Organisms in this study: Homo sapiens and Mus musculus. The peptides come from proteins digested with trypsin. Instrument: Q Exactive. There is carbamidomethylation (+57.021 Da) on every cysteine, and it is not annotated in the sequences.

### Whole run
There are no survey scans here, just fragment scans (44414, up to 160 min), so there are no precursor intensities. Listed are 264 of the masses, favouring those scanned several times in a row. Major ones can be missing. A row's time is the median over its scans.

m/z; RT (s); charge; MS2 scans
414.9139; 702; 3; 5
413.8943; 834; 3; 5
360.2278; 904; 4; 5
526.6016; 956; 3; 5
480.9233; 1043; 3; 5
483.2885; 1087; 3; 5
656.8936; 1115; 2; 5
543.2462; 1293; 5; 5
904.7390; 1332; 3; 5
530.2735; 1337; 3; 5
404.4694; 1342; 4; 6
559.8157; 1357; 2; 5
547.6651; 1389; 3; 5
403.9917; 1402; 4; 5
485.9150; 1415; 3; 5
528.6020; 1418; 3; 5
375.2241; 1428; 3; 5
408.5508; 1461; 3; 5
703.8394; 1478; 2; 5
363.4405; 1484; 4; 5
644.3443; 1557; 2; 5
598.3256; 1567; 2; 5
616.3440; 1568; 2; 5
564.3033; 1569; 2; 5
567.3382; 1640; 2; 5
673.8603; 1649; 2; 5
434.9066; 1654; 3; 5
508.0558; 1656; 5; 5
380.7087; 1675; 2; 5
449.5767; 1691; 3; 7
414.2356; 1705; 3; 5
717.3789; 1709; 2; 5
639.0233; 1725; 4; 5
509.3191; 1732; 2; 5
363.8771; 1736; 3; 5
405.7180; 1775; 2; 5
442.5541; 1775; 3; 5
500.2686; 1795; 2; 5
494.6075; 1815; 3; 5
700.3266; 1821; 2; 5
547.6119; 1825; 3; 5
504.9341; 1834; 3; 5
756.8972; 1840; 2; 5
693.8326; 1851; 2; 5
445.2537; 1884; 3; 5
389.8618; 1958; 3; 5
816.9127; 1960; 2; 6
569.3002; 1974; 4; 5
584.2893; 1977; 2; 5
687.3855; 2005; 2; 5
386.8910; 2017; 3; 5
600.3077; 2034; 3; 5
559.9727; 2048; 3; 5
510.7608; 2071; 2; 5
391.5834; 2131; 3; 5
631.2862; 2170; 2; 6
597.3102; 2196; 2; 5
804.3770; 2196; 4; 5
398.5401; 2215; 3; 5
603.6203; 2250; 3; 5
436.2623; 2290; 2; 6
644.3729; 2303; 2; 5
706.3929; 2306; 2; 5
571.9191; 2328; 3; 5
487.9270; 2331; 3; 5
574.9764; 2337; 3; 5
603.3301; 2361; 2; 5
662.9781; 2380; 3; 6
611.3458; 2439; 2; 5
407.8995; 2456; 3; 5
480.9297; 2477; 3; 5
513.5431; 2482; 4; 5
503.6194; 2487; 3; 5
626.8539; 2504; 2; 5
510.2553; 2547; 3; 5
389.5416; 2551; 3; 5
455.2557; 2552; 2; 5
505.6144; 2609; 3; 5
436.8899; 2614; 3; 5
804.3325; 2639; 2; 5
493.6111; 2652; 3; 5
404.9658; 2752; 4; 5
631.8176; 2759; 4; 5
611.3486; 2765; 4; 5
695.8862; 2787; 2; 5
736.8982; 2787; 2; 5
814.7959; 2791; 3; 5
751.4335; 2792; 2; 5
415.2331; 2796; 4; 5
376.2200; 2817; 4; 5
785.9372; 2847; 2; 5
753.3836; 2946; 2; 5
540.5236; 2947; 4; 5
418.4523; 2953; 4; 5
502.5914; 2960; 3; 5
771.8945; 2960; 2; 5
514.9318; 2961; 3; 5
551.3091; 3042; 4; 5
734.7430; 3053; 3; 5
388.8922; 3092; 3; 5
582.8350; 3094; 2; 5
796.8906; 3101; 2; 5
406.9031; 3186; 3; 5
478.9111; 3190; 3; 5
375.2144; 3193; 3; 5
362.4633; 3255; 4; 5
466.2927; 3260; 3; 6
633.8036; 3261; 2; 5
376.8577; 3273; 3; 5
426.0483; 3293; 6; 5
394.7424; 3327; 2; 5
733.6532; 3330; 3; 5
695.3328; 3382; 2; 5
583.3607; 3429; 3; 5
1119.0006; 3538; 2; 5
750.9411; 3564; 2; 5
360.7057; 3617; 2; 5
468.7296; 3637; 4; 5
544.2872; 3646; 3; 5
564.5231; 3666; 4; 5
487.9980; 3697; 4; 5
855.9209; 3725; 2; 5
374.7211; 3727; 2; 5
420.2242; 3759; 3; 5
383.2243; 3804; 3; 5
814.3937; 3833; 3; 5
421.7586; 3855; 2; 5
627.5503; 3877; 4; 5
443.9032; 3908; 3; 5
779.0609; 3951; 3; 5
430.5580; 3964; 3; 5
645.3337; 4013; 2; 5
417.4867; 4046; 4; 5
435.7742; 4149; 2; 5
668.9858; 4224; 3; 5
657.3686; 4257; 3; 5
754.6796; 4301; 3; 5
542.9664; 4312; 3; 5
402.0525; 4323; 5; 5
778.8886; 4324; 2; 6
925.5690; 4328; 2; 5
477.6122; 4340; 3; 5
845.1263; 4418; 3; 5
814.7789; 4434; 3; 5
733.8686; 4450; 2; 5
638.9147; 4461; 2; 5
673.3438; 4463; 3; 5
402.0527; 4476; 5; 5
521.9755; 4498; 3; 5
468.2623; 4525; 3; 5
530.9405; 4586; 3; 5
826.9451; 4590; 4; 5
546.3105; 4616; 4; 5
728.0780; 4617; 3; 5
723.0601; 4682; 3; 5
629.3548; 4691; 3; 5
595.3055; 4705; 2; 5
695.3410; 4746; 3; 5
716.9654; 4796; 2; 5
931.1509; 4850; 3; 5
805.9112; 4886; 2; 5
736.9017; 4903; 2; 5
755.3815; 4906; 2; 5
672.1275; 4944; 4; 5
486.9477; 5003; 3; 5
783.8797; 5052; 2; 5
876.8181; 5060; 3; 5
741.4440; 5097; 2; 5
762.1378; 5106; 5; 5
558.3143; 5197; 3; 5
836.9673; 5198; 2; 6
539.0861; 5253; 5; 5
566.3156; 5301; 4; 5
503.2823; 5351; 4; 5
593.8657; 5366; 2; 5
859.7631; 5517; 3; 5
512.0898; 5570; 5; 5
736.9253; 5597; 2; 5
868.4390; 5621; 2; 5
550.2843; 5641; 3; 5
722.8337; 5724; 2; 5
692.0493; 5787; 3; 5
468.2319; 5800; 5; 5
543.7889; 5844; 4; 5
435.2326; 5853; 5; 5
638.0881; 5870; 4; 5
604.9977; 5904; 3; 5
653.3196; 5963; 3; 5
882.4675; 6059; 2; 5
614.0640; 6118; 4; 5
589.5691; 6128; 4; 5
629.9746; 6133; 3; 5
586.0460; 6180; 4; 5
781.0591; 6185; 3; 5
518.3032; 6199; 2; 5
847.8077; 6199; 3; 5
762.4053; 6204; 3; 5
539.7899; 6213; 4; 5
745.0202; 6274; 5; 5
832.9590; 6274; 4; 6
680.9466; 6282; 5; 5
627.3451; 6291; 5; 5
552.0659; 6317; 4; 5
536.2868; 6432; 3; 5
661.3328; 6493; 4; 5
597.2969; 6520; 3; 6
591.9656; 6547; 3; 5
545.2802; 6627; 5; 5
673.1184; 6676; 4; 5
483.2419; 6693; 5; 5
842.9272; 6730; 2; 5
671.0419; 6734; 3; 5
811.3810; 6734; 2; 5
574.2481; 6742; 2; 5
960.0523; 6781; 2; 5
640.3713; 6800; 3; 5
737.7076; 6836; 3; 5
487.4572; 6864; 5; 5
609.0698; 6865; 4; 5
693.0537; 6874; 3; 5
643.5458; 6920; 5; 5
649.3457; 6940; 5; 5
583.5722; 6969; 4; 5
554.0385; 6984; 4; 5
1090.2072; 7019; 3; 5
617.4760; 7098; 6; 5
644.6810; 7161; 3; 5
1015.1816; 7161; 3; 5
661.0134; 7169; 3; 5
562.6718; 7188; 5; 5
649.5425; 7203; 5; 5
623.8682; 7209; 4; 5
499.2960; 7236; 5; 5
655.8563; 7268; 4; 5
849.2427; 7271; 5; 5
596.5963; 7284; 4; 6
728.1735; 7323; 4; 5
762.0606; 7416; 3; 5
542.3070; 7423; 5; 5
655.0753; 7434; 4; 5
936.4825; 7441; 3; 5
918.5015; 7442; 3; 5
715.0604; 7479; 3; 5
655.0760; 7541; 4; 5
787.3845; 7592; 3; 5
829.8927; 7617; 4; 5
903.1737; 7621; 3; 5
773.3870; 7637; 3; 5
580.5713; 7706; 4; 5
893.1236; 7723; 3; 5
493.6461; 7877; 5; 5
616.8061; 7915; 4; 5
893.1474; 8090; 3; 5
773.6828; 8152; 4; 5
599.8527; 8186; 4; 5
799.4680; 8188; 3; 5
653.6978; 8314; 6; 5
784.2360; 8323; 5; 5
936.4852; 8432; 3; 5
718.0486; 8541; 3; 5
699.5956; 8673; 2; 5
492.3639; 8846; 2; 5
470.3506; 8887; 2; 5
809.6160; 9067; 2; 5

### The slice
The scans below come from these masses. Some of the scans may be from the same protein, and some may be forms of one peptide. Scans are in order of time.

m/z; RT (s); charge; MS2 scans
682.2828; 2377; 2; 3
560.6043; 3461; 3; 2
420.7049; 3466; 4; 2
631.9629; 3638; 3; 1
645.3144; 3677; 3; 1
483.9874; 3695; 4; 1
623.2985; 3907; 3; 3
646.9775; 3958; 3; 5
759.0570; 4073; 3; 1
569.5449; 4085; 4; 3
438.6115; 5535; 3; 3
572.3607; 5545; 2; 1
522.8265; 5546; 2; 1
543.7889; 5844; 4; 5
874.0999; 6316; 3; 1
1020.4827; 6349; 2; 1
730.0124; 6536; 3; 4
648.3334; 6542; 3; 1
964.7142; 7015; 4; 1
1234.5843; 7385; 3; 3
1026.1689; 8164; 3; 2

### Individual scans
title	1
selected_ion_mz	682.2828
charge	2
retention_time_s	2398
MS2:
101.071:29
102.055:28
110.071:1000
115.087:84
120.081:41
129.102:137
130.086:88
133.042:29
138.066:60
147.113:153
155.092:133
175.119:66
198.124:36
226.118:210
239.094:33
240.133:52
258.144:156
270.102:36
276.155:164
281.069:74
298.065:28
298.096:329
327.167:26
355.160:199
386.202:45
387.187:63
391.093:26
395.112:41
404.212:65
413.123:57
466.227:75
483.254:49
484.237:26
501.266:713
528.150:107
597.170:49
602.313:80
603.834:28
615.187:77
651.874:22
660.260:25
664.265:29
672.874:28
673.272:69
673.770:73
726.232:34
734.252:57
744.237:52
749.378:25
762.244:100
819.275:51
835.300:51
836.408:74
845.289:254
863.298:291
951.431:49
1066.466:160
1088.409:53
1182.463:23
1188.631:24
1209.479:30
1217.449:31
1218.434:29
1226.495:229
Proposed peptides: {"HCDDSFTPQEK": 0.99}
Peak labels:
110.07 Imm-H
501.27 y4
298.10 b2
863.30 b7
845.29 b7-H2O
1226.50 y10
226.12 int. PQ
355.16 int. PQE
276.16 y2
1066.47 y9
258.14 y2-H2O
147.11 y1
129.10 y1-H2O
528.15 b4
762.24 b6
130.09 y1-NH3
602.31 y5
615.19 b5
836.41 y7
673.77 precursor-NH3²⁺
673.27 precursor-H2O²⁺
404.21 y3
387.19 y3-NH3
413.12 b3
734.25 a6
1088.41 b9
744.24 b6-H2O
835.30 a7
597.17 b5-H2O
483.25 y4-H2O
951.43 y8
386.20 y3-H2O
395.11 b3-H2O
120.08 Imm-F
270.10 a2
198.12 int. PQ-CO
1217.45 b10
1209.48 y10-NH3
101.07 Imm-Q
133.04 Imm-C(cam)
102.06 Imm-E
327.17 int. TPQ
484.24 y4-NH3
391.09 int. CDD
749.38 y6

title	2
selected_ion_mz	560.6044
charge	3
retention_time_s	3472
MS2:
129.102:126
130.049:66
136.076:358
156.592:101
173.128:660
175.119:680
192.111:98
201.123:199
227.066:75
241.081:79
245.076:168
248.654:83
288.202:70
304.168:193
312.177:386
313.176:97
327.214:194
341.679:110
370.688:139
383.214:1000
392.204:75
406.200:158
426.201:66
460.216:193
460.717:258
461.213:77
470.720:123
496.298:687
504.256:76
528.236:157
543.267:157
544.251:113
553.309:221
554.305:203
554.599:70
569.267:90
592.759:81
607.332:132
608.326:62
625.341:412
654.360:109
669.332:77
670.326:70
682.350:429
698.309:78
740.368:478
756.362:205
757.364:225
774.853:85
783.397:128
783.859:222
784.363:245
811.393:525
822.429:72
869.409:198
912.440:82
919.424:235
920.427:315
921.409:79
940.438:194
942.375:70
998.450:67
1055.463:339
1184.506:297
Proposed peptides: {"LGRPEEEEDELAHR": 0.99}
Peak labels:
383.21 y3
496.30 y4
175.12 y1
811.39 b7
740.37 y6
682.35 b6
625.34 y5
312.18 y2
1055.46 b9
1184.51 b10
784.36 y13²⁺ M+1
783.86 y13²⁺
553.31 b5
869.41 y7
327.21 b3
940.44 b8
304.17 y5-H2O²⁺
245.08 int. ED
406.20 b7²⁺
528.24 b9²⁺
370.69 y6²⁺
607.33 y5-H2O
783.40 a7
470.72 b8²⁺
341.68 b6²⁺
654.36 a6
156.59 y2²⁺
192.11 y3²⁺
313.18 y5²⁺
774.85 y13-H2O²⁺
248.65 y4²⁺
912.44 a8
592.76 b10²⁺
227.07 int. ED-H2O
554.60 precursor-H2O³⁺
998.45 y8
426.20 y7-H2O²⁺

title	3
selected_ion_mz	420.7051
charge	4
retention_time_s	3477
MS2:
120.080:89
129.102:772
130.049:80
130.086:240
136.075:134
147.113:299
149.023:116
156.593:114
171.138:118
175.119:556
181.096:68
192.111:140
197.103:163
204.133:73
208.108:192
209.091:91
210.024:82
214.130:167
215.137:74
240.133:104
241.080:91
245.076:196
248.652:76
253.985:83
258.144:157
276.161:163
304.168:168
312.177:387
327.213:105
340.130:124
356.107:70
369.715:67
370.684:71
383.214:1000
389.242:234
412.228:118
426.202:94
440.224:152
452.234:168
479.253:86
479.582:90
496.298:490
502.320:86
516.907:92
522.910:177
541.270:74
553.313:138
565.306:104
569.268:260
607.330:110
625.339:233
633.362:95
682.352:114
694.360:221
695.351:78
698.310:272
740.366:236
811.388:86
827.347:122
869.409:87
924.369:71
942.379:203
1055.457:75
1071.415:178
Same neutral mass as scan 2, in a different charge state and at about the same time. Recurring here: scan 2's y3, y3²⁺, y4, y4²⁺, y5, y6, y6²⁺ and y7.
Proposed peptides: {"LGRPEEEEDELAHR": 0.99}
Peak labels:
383.21 y3
175.12 y1
496.30 y4
312.18 y2
740.37 y6
625.34 y5
245.08 int. ED
522.91 y13³⁺
304.17 y5-H2O²⁺
214.13 int. GR
440.22 int. GRPE
192.11 y3²⁺
553.31 b5
156.59 y2²⁺
682.35 b6
607.33 y5-H2O
327.21 b3
426.20 y7-H2O²⁺
869.41 y7
811.39 b7
248.65 y4²⁺
1055.46 b9
370.68 y6²⁺

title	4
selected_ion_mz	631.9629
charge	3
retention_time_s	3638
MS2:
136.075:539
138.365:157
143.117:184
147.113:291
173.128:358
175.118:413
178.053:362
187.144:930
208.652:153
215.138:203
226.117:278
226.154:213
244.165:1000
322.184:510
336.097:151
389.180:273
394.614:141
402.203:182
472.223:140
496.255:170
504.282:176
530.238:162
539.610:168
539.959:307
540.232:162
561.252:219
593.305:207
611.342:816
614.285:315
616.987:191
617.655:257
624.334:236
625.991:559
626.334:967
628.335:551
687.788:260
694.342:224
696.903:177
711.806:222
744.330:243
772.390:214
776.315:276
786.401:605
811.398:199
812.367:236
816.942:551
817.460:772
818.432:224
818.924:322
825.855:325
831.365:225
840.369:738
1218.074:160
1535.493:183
Proposed peptides: {"TLKEACDQHGPDLYPK with a sodium ion in place of a proton (+21.982 Da) (unlocalised)": 0.75, "TLKEACDQHGPDIYPK, carrying a sodium ion in place of a proton (+21.982 Da) at an undetermined site": 0.15}
Peak labels, taking the likeliest candidate:
244.17 y2
187.14 a2
136.08 Imm-Y
825.86 b14²⁺
147.11 y1
687.79 b12²⁺
744.33 b13²⁺
831.37 y14-H2O²⁺
711.81 y12²⁺
772.39 y7-NH3
226.15 y2-H2O
215.14 b2

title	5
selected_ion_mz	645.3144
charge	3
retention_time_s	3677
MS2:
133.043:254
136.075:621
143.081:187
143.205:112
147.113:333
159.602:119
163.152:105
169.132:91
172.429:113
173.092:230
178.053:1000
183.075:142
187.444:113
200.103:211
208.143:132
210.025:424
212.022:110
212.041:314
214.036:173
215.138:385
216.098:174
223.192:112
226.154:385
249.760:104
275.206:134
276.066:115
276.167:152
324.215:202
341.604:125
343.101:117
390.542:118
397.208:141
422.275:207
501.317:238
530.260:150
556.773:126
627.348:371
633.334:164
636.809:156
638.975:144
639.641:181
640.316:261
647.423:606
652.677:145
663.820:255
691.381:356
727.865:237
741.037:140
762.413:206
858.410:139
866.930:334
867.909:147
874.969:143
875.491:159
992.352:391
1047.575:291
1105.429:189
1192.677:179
Proposed peptides: {"EACDQHGPDLYPKFKK isolated at M+1": 0.75, "EACDQHGPDIYPKFKK isolated at M+1": 0.15}
Peak labels, taking the likeliest candidate:
136.08 Imm-Y
647.42 y5
992.35 b9-H2O
866.93 y14²⁺
147.11 y1
133.04 Imm-C(cam)
501.32 int. PKFK
173.09 a2
422.28 y3
324.22 y5²⁺
1105.43 b10-H2O
1192.68 y10
638.98 precursor-H2O³⁺
183.08 b2-H2O
858.41 y14-NH3²⁺
275.21 y2

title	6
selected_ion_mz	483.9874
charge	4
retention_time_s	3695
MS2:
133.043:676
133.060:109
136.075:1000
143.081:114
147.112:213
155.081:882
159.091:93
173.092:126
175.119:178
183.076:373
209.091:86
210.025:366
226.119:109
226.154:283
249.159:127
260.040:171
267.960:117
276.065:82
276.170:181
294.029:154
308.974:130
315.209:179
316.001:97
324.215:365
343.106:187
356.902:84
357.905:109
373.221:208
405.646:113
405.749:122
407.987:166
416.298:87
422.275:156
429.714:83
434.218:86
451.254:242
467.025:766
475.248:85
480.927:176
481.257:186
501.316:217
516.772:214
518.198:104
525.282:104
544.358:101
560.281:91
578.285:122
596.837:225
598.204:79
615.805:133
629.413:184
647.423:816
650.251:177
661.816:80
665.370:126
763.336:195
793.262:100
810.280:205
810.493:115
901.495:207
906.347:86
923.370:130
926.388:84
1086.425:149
Proposed peptides: {"EACDQHGPDLYPKFKK": 0.45, "EACDQHGPDIYPKFKK": 0.45}
Peak labels, taking the likeliest candidate:
136.08 Imm-Y
647.42 y5
133.04 Imm-C(cam)
183.08 b2-H2O
324.22 y5²⁺
596.84 y10²⁺
501.32 int. PKFK
147.11 y1
373.22 int. PKF
343.11 b3-H2O
422.28 y3
665.37 y11²⁺
173.09 a2
405.75 y6²⁺
578.29 y14³⁺
810.49 y6

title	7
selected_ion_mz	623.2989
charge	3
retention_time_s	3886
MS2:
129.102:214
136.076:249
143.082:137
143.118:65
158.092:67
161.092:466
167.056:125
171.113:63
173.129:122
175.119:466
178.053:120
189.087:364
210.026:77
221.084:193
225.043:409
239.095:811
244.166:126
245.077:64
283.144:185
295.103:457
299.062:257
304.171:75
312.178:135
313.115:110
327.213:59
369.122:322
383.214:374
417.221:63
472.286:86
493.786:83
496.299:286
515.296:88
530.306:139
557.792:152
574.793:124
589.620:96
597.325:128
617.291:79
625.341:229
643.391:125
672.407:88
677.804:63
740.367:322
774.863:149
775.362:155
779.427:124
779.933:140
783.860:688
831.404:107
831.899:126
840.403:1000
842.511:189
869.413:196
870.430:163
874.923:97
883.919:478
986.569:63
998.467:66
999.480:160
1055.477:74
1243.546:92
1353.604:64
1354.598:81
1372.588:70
Compared with scan 2, this peptide measures about 188.08 Da heavier. The peaks in common include that scan's y1, y2, y3, y4, y5, y6, y7 and y13²⁺. Moved by the same mass: that scan's b3 to 515.30 (b5 here), b6 to 870.43 (b8 here), b7 to 999.48 (b9 here), b9 to 1243.55 (b11 here), b10 to 1372.59 (b12 here).
Proposed peptides: {"TSLGRPEEEEDELAHR": 0.99}
Peak labels:
840.40 y14²⁺
783.86 y13²⁺
883.92 y15²⁺
161.09 a2
175.12 y1
383.21 y3
189.09 b2
740.37 y6
496.30 y4
625.34 y5
869.41 y7
870.43 b8
999.48 b9
775.36 y13-H2O²⁺ M+1
774.86 y13-H2O²⁺
312.18 y2
831.90 y14-H2O²⁺ M+1
831.40 y14-H2O²⁺
874.92 y15-H2O²⁺
1243.55 b11
515.30 b5
1354.60 y11 M+1
617.29 precursor-H2O³⁺
304.17 y5-H2O²⁺
1372.59 b12
158.09 y1-NH3
143.12 int. LG-CO
245.08 int. ED
1353.60 y11
171.11 int. LG
327.21 int. LGR

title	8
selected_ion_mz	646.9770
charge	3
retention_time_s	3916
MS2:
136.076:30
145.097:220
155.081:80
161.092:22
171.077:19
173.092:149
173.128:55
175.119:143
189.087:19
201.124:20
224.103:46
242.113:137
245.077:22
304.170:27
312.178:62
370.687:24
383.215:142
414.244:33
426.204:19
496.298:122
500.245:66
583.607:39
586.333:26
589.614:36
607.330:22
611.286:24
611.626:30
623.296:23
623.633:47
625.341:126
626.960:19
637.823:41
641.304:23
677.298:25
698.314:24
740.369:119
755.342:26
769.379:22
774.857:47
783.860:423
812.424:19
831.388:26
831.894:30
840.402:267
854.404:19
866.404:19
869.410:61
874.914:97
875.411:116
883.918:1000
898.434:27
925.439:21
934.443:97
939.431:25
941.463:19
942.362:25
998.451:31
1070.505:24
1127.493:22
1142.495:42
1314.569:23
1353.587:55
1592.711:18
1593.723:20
Compared with scan 7, the neutral mass is about 71.03 Da heavier. The peaks in common include scan 7's y4, y5, y6, y7, y11, y13²⁺, y14²⁺ and y15²⁺. Shifted by that mass: scan 7's b5 to 586.33 (b6 here), b8 to 941.46 (b9 here), b9 to 1070.51 (b10 here), b11 to 1314.57 (b12 here).
Proposed peptides: {"ATSLGRPEEEEDELAHR": 0.99}
Peak labels:
883.92 y15²⁺
783.86 y13²⁺
840.40 y14²⁺
145.10 a2
173.09 b2
175.12 y1
383.22 y3
242.11 b3-H2O
625.34 y5
496.30 y4
740.37 y6
875.41 y15-NH3²⁺
874.91 y15-H2O²⁺
934.44 y16²⁺
155.08 b2-H2O
312.18 y2
869.41 y7
173.13 int. SL-CO
1353.59 y11
774.86 y13-H2O²⁺
623.63 y16³⁺ M+1
589.61 y15³⁺
414.24 int. SLGR
998.45 y8
831.89 y14-NH3²⁺
304.17 y5-H2O²⁺
831.39 y14-H2O²⁺
586.33 b6
755.34 y12²⁺
677.30 y11²⁺
1070.51 b10
370.69 y6²⁺
641.30 precursor-NH3³⁺
623.30 y16³⁺
1314.57 b12
607.33 y5-H2O
1127.49 y9
161.09 int. TS-CO
245.08 int. ED
925.44 y16-H2O²⁺
201.12 int. SL
812.42 b8
426.20 y7-H2O²⁺
189.09 int. TS
171.08 int. TS-H2O
941.46 b9

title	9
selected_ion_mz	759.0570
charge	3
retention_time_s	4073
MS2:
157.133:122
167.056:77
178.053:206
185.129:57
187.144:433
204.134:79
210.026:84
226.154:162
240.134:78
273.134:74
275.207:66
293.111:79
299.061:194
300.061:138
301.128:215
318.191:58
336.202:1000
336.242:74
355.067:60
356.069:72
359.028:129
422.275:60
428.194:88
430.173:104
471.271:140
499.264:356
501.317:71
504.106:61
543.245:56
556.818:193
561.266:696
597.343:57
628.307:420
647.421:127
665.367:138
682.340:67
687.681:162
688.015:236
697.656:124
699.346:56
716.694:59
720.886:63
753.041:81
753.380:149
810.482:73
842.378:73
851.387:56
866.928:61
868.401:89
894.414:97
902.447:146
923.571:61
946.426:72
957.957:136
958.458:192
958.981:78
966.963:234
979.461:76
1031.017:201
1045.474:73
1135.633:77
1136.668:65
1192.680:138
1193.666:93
Proposed peptides: {"TLKEACDQHGPDLYPKFKK": 0.50, "TLKEACDQHGPDIYPKFKK": 0.50}
Peak labels, taking the likeliest candidate:
187.14 a2
688.02 y17³⁺ M+1
966.96 y16²⁺
1031.02 y17²⁺
958.46 y16-NH3²⁺
687.68 y17³⁺
753.38 precursor-NH3³⁺
902.45 y15²⁺
665.37 y11²⁺
1192.68 y10
957.96 y16-H2O²⁺
647.42 y5
753.04 precursor-H2O³⁺
1135.63 y9
810.48 y6
946.43 b8
501.32 int. PKFK
275.21 y2
720.89 y12-NH3²⁺
923.57 y7
866.93 y14²⁺
422.28 y3

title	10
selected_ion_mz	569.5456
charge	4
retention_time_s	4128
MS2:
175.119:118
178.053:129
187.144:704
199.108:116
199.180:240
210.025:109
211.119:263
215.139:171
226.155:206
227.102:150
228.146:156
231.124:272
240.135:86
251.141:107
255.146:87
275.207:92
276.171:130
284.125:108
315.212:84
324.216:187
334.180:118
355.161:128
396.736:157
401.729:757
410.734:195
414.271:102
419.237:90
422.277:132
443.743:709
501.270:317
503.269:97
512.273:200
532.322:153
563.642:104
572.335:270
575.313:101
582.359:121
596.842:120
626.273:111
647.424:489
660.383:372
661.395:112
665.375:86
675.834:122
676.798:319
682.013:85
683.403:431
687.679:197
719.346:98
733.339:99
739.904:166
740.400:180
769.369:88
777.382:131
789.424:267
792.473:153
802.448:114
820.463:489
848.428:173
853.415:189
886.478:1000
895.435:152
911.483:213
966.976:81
Proposed peptides: {"TLKEACDQHGPDLYPKFKK": 0.50, "TLKEACDQHGPDIYPKFKK": 0.50}
Peak labels, taking the likeliest candidate:
187.14 a2
647.42 y5
676.80 b12²⁺
687.68 y17³⁺
324.22 y5²⁺
215.14 b2
422.28 y3
596.84 y10²⁺
733.34 b13²⁺
275.21 y2
665.38 y11²⁺
966.98 y16²⁺
Likely co-fragmented peptide: ARPVMKHPEQIFPR [z=3] - y1 175.12, b2 228.15, y3 419.24, y4 532.32, y5 660.38, b6 683.40, y6 789.42, b7 820.46, y7 886.48

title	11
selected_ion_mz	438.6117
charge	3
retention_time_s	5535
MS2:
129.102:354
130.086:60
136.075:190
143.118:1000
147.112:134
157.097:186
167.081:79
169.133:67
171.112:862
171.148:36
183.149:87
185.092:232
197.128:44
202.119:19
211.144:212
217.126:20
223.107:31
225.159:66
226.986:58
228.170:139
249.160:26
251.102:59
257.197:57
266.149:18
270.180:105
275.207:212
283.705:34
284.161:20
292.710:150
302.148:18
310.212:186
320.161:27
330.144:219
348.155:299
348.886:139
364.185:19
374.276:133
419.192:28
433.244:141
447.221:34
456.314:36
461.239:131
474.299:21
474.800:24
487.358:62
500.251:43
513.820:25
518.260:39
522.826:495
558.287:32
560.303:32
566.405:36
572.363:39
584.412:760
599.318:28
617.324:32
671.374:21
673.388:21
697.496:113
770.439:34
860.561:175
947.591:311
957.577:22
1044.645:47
Proposed peptides: {"AVVPSYIPLVKK": 0.99}
Peak labels:
143.12 a2
171.11 b2
584.41 y5
522.83 y9²⁺
129.10 y1-H2O
947.59 y8
348.16 int. PSY
185.09 int. PS
330.14 int. PSY-H2O
275.21 y2
211.14 int. IP
136.08 Imm-Y
310.21 int. PLV
157.10 int. PS-CO
860.56 y7
292.71 y5²⁺
348.89 y9³⁺
228.17 int. VK
147.11 y1
374.28 y3
461.24 int. PSYI
697.50 y6
270.18 b3
183.15 int. IP-CO
167.08 int. PS-H2O
169.13 int. VP-CO
487.36 y4
130.09 y1-NH3
251.10 int. SY
257.20 y2-H2O
1044.65 y9
197.13 int. VP
572.36 y10²⁺
447.22 int. VPSY
617.32 b6
223.11 int. SY-CO
599.32 b6-H2O
513.82 y9-H2O²⁺
474.80 y8²⁺ M+1
671.37 int. PSYIPL
474.30 y8²⁺
284.16 int. VPS
364.19 int. SYI
266.15 int. VPS-H2O

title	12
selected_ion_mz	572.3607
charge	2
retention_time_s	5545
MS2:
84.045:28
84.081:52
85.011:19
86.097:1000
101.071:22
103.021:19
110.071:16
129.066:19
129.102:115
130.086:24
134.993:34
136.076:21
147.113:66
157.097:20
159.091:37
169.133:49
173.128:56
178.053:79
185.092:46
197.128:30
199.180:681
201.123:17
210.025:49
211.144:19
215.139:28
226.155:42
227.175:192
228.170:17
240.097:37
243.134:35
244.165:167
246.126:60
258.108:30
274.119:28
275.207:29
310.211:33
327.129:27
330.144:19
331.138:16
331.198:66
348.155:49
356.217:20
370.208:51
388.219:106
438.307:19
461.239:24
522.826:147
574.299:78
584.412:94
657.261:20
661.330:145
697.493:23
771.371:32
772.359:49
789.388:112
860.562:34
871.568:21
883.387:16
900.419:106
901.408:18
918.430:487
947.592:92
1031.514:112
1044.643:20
Against scan 11, the neutral mass is about 170.11 Da lighter. The peaks in common include scan 11's y1, y2, y5, y6, y7, y8, y9 and y9²⁺.
Proposed peptides: {"VPSYIPLVKK": 0.95}
Peak labels:
86.10 Imm-L/I
522.83 y9²⁺
129.10 y1-H2O
584.41 y5
947.59 y8
147.11 y1
84.08 Imm-K-NH3
169.13 a2
348.16 int. PSY
860.56 y7
310.21 int. PLV
197.13 b2
275.21 y2
461.24 int. PSYI
130.09 y1-NH3
697.49 y6
136.08 Imm-Y
1044.64 y9
330.14 int. PSY-H2O
438.31 int. PLVK

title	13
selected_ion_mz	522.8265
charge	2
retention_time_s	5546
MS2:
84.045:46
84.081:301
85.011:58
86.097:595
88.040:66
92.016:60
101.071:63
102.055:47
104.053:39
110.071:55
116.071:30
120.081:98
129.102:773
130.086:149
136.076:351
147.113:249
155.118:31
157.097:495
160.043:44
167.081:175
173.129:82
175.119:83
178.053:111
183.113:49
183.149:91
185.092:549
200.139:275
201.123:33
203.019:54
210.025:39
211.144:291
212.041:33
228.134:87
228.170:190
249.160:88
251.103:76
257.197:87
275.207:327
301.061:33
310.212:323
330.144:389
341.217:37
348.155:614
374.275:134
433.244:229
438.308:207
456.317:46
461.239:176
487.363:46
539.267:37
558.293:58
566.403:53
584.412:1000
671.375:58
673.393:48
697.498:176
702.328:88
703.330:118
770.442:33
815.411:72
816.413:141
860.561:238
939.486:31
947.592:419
Relative to scan 12, this peptide measures about 99.07 Da lighter. Recurring here: scan 12's y1, y2, y5, y6, y7 and y8.
Proposed peptides: {"PSYIPLVKK": 0.99}
Peak labels:
584.41 y5
129.10 y1-H2O
348.16 b3
86.10 Imm-L/I
185.09 b2
157.10 a2
947.59 y8
330.14 b3-H2O
136.08 Imm-Y
275.21 y2
310.21 int. PLV
84.08 Imm-K-NH3
211.14 int. IP
147.11 y1
860.56 y7
433.24 a4
438.31 int. PLVK
228.17 int. VK
461.24 b4
697.50 y6
167.08 b2-H2O
130.09 y1-NH3
374.28 y3
183.15 int. IP-CO
257.20 y2-H2O
251.10 int. SY
558.29 b5
671.38 b6
487.36 y4
770.44 b7

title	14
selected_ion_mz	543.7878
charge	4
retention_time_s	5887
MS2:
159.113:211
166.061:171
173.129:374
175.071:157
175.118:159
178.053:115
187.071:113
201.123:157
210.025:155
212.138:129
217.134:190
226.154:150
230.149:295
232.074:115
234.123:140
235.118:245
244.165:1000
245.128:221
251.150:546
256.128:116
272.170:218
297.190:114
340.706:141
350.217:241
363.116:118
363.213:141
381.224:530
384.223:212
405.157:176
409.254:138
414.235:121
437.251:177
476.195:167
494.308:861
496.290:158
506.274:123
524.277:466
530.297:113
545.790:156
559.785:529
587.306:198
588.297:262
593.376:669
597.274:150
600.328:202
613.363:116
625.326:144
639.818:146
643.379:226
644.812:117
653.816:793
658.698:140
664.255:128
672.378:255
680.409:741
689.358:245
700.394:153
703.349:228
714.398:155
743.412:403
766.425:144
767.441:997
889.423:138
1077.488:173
Proposed peptides: {"TKDGKLPFCAMGVSSVIHPK": 0.99}
Peak labels:
244.17 y2
767.44 y7
494.31 y4
653.82 b12²⁺
680.41 y6
593.38 y5
251.15 int. IH
381.22 y3
559.79 b10²⁺
230.15 b2
235.12 int. HP
350.22 int. VIH
703.35 b13²⁺
643.38 b6
245.13 int. PF
384.22 y7²⁺
217.13 int. PF-CO
437.25 int. SVIH
405.16 int. PFC
476.20 int. PFCA
175.07 int. SS
226.15 y2-H2O
340.71 y6²⁺
363.21 y3-H2O
212.14 b2-H2O
664.26 int. PFCAMG
414.24 int. DGKL
363.12 int. CAM
644.81 b12-H2O²⁺
232.07 int. CA
297.19 y5²⁺
530.30 b5

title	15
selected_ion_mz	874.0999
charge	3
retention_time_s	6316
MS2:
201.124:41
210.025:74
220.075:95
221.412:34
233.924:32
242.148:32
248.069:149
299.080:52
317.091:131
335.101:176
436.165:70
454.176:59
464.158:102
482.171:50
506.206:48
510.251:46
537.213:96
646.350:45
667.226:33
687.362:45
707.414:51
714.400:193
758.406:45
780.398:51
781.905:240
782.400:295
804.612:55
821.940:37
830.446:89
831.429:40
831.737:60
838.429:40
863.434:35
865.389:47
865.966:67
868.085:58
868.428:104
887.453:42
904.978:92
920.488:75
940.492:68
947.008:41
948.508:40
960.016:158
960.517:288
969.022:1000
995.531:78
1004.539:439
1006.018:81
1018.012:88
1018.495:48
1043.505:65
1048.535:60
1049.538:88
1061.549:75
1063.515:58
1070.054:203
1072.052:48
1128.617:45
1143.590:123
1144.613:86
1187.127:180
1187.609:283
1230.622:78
Proposed peptides: {"CSSFMAPPVTDLGELRRRPGDMK": 0.90}
Peak labels:
969.02 y17²⁺
1004.54 y18²⁺
960.52 y17-NH3²⁺
1070.05 y19²⁺
714.40 y12²⁺
1187.13 y21²⁺
335.10 b3
960.02 y17-H2O²⁺
248.07 b2
317.09 b3-H2O
1143.59 y20²⁺
868.43 precursor-NH3³⁺
464.16 b4-H2O
220.08 a2
1230.62 y22²⁺
995.53 y18-H2O²⁺
920.49 y16²⁺
1061.55 y19-NH3²⁺
454.18 a4
868.09 precursor-H2O³⁺
482.17 b4
510.25 int. PPVTD
201.12 int. VT

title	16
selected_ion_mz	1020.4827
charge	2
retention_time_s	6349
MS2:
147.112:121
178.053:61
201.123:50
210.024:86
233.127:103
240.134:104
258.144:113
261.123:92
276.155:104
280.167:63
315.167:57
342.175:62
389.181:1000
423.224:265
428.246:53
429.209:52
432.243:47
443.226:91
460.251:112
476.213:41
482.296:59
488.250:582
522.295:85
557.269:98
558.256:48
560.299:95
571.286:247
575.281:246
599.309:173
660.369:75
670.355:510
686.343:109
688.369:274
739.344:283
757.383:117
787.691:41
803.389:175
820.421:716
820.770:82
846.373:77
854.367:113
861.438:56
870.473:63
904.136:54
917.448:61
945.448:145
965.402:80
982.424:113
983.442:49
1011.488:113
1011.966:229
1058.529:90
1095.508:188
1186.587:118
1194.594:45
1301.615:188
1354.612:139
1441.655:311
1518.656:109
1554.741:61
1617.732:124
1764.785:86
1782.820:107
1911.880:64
Proposed peptides: {"KEGGGGISCVLQDGCVFEK": 0.99}
Peak labels:
1441.66 y12
739.34 y6
423.22 y3
1011.97 precursor-NH3²⁺
1095.51 y9
1301.62 b13
599.31 b7
945.45 b10
1354.61 y11
1617.73 b16
147.11 y1
1186.59 b12
982.42 y8
258.14 b2
854.37 y7
1011.49 precursor-H2O²⁺
1518.66 b15
686.34 b8
1782.82 y17
240.13 b2-H2O
276.16 y2
1058.53 b11
1764.79 b17
522.30 y4
965.40 y8-NH3
846.37 b9
1911.88 y18
917.45 a10
1554.74 y13
315.17 b3
429.21 b5
201.12 int. IS
1194.59 y10

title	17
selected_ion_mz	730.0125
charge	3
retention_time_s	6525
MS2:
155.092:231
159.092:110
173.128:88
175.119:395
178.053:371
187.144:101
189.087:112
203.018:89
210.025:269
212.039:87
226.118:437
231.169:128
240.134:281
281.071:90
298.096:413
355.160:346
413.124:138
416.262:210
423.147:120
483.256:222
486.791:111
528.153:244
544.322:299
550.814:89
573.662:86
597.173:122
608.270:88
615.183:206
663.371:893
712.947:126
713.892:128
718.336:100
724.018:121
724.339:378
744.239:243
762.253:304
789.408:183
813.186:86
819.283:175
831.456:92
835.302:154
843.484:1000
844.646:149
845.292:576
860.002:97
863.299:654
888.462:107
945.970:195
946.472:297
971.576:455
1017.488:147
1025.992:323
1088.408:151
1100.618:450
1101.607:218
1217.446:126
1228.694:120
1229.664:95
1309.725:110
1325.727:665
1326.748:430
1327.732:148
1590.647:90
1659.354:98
Compared with scan 1, the neutral mass is about 824.46 Da heavier. The peaks in common include that scan's b2, b3, b4, b5, b6, b7, b9 and b10. Moved by the same mass: scan 1's y1 to 971.58 (y7 here), y2 to 1100.62 (y8 here), y3 to 1228.69 (y9 here), y4 to 1325.73 (y10 here).
Proposed peptides: {"HCDDSFTPQEKLWQQLR": 0.99}
Peak labels:
843.48 y6
663.37 y10²⁺
1325.73 y10
863.30 b7
845.29 b7-H2O
971.58 y7
1100.62 y8
226.12 int. PQ
298.10 b2
175.12 y1
724.34 precursor-NH3³⁺
355.16 int. PQE
1025.99 y16²⁺
762.25 b6
544.32 y4
946.47 y15²⁺ M+1
528.15 b4
744.24 b6-H2O
483.26 int. PQEK
416.26 y3
615.18 b5
945.97 y15²⁺
835.30 a7
1088.41 b9
413.12 b3
713.89 y11²⁺
1217.45 b10
597.17 b5-H2O
724.02 precursor-H2O³⁺
423.15 b7-H2O²⁺
1228.69 y9
159.09 Imm-W
888.46 y14²⁺
550.81 y8²⁺

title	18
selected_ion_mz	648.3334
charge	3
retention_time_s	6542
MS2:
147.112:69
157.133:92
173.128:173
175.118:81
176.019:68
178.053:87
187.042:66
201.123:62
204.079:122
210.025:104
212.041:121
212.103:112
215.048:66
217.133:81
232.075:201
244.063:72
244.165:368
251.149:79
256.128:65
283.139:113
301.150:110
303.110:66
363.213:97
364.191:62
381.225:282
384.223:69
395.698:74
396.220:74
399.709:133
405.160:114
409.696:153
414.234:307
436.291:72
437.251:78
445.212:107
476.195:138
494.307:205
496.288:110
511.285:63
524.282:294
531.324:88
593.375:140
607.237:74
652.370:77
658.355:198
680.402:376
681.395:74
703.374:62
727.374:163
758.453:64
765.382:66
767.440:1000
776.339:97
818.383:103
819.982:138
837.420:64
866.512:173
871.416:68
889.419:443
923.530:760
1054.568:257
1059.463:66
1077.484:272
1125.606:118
Relative to scan 14, this peptide measures about 229.14 Da lighter. Recurring here: that scan's y2, y3, y4, y5, y6, y7 and y7²⁺. Moved by the same mass, divided by the ion's charge: that scan's b5 to 301.15 (b3 here), b6 to 414.23 (b4 here), b10²⁺ to 445.21 (b8²⁺ here).
Proposed peptides: {"DGKLPFCAMGVSSVIHPK": 0.99}
Peak labels:
767.44 y7
923.53 y9
889.42 b8
680.40 y6
244.17 y2
414.23 b4
381.23 y3
1077.48 b10
1054.57 y10
494.31 y4
232.08 int. CA
658.36 b6
866.51 y8
409.70 b7²⁺
593.38 y5
476.20 int. PFCA
204.08 int. CA-CO
1125.61 y11
405.16 int. PFC
283.14 b3-H2O
301.15 b3
445.21 b8²⁺
818.38 b7
363.21 y3-H2O
251.15 int. IH
437.25 int. SVIH
396.22 b4-H2O
607.24 int. PFCAM
384.22 y7²⁺
147.11 y1
871.42 b8-H2O
1059.46 b10-H2O
765.38 y14²⁺
511.29 b5

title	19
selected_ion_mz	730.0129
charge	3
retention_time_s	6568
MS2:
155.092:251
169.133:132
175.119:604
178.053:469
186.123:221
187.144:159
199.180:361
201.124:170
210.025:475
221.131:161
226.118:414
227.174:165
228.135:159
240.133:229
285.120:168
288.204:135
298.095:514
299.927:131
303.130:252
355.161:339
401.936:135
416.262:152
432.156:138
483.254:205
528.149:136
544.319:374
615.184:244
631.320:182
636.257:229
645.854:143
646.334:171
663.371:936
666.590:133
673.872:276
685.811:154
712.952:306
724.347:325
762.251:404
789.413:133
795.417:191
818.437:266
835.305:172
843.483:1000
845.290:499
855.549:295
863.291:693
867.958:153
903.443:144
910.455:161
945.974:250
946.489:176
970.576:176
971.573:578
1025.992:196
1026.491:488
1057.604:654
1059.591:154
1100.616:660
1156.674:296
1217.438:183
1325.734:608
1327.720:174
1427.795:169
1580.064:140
The same precursor as scan 17. Recurring here: that scan's y4, y6, y7, y8, y10, y10²⁺, y15²⁺ and y16²⁺.
Proposed peptides: {"HCDDSFTPQEKLWQQLR": 0.99}
Peak labels:
843.48 y6
663.37 y10²⁺
863.29 b7
1100.62 y8
1325.73 y10
175.12 y1
971.57 y7
298.10 b2
845.29 b7-H2O
226.12 int. PQ
762.25 b6
544.32 y4
355.16 int. PQE
724.35 precursor-NH3³⁺
945.97 y15²⁺
615.18 b5
483.25 int. PQEK
1025.99 y16²⁺
1217.44 b10
835.31 a7
416.26 y3
432.16 b7²⁺
528.15 b4
288.20 y2

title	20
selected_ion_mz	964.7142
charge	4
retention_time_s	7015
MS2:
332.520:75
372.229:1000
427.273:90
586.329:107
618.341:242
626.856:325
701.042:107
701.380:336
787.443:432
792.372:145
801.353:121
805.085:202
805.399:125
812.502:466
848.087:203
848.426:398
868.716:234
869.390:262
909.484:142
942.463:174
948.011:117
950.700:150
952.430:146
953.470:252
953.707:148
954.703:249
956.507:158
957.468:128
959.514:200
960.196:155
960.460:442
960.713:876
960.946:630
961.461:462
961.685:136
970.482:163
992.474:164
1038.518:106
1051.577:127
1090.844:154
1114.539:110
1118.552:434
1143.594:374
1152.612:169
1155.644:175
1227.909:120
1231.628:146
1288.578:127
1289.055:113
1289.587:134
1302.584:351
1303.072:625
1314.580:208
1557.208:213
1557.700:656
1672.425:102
Proposed peptides: {"ATSLGRPEEEEDELAHRCSSFMAPPVTDLGELRR": 0.90}
Peak labels:
372.23 y6²⁺
960.71 precursor-NH3⁴⁺ M+1
1557.70 b28²⁺ M+1
960.95 b17²⁺
960.46 precursor-NH3⁴⁺
848.43 y22³⁺ M+1
1302.58 b23²⁺
626.86 y11²⁺
618.34 y11-NH3²⁺
868.72 b23³⁺
1557.21 b28²⁺
1314.58 b12
848.09 y22³⁺
805.09 y21³⁺
959.51 y8
1155.64 y10
960.20 precursor-H2O⁴⁺
1090.84 y28³⁺
952.43 b17-NH3²⁺
801.35 b21³⁺
1227.91 b33³⁺
586.33 b6
427.27 y3-NH3

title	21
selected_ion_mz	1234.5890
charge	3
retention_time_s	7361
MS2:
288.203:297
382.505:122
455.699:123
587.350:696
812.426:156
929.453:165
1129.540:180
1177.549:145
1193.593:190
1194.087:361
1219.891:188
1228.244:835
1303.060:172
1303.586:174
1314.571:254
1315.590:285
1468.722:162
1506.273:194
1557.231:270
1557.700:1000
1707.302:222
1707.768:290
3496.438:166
Proposed peptides: {"ATSLGRPEEEEDELAHRCSSFMAPPVTDLGELR isolated at M+2": 0.60}
Peak labels:
1557.70 y27²⁺
1228.24 precursor-NH3³⁺
587.35 y5
1194.09 y21²⁺ M+1
288.20 y2
1557.23 b28²⁺
1314.57 b12
1193.59 y21²⁺
812.43 b8

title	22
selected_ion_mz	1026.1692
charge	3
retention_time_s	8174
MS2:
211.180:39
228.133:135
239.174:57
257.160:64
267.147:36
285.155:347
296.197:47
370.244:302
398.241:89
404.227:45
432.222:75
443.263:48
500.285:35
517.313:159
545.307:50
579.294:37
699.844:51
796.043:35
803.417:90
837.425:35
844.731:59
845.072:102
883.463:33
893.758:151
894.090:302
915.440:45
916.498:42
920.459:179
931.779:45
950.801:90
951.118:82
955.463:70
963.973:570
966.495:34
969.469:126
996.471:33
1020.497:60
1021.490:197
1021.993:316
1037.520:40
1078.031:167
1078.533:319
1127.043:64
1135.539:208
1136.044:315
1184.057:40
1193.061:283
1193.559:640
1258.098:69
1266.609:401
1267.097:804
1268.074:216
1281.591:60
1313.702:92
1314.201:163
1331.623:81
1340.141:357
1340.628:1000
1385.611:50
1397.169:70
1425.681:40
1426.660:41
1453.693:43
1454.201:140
Proposed peptides: {"GIGGIFFDDLDSPSKEEVFRFVQSCAR": 0.90}
Peak labels:
1193.56 y20²⁺ M+1
963.97 y16²⁺
1266.61 y21²⁺
1340.14 y22²⁺
285.16 b4
1078.53 y18²⁺ M+1
1021.99 y17²⁺ M+1
1136.04 y19²⁺ M+1
370.24 a5
1193.06 y20²⁺
1135.54 y19²⁺
1021.49 y17²⁺
920.46 y15²⁺
1078.03 y18²⁺
517.31 a6
1454.20 y25²⁺ M+1
228.13 b3
398.24 b5
1331.62 y22-NH3²⁺
955.46 y16-NH3²⁺
1258.10 y21-NH3²⁺
257.16 a4
1127.04 y19-NH3²⁺
1020.50 precursor-NH3³⁺
699.84 y11²⁺
545.31 b6
1453.69 y25²⁺
1184.06 y20-H2O²⁺
267.15 b4-H2O

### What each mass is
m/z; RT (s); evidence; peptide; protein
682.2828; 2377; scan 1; HCDDSFTPQEK; CPOX
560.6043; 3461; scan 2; LGRPEEEEDELAHR; CPOX
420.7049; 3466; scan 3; LGRPEEEEDELAHR; CPOX
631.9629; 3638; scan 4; TLKEACDQHGPDLYPK plus a sodium ion in place of a proton (+21.982 Da), site not determined (I or L uncertain); CPOX
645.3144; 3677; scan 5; EACDQHGPDLYPKFKK isolated at M+1 (I or L uncertain); CPOX
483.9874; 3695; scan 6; EACDQHGPDLYPKFKK (I or L uncertain); CPOX
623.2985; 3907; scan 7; TSLGRPEEEEDELAHR; CPOX
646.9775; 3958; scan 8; ATSLGRPEEEEDELAHR; CPOX
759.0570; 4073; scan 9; TLKEACDQHGPDLYPKFKK (I or L uncertain); CPOX
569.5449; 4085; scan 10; TLKEACDQHGPDLYPKFKK (I or L uncertain); CPOX
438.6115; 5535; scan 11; AVVPSYIPLVKK; CPOX
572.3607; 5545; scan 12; VPSYIPLVKK; CPOX
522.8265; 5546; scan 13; PSYIPLVKK; CPOX
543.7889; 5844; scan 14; TKDGKLPFCAMGVSSVIHPK; CPOX
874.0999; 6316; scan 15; CSSFMAPPVTDLGELRRRPGDMK; CPOX
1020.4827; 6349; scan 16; KEGGGGISCVLQDGCVFEK; CPOX
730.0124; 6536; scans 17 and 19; HCDDSFTPQEKLWQQLR; CPOX
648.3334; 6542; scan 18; DGKLPFCAMGVSSVIHPK; CPOX
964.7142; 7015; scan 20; ATSLGRPEEEEDELAHRCSSFMAPPVTDLGELRR; CPOX
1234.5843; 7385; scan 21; ATSLGRPEEEEDELAHRCSSFMAPPVTDLGELR isolated at M+2 (uncertain); CPOX, if the peptide is right
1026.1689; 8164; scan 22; GIGGIFFDDLDSPSKEEVFRFVQSCAR; CPOX

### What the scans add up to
- Scans 1, 2, 3, 4, 5, 6, 7, 8, 9, 10, 11, 12, 13, 14, 15, 16, 17, 18, 19, 20 and 22: 17 peptides of Oxygen-dependent coproporphyrinogen-III oxidase, mitochondrial (CPOX, P36551). These scans cover residues 110-149, 184-202, 231-250, 299-317 and 333-388 of its 454 residues. Scan 21 may belong here too.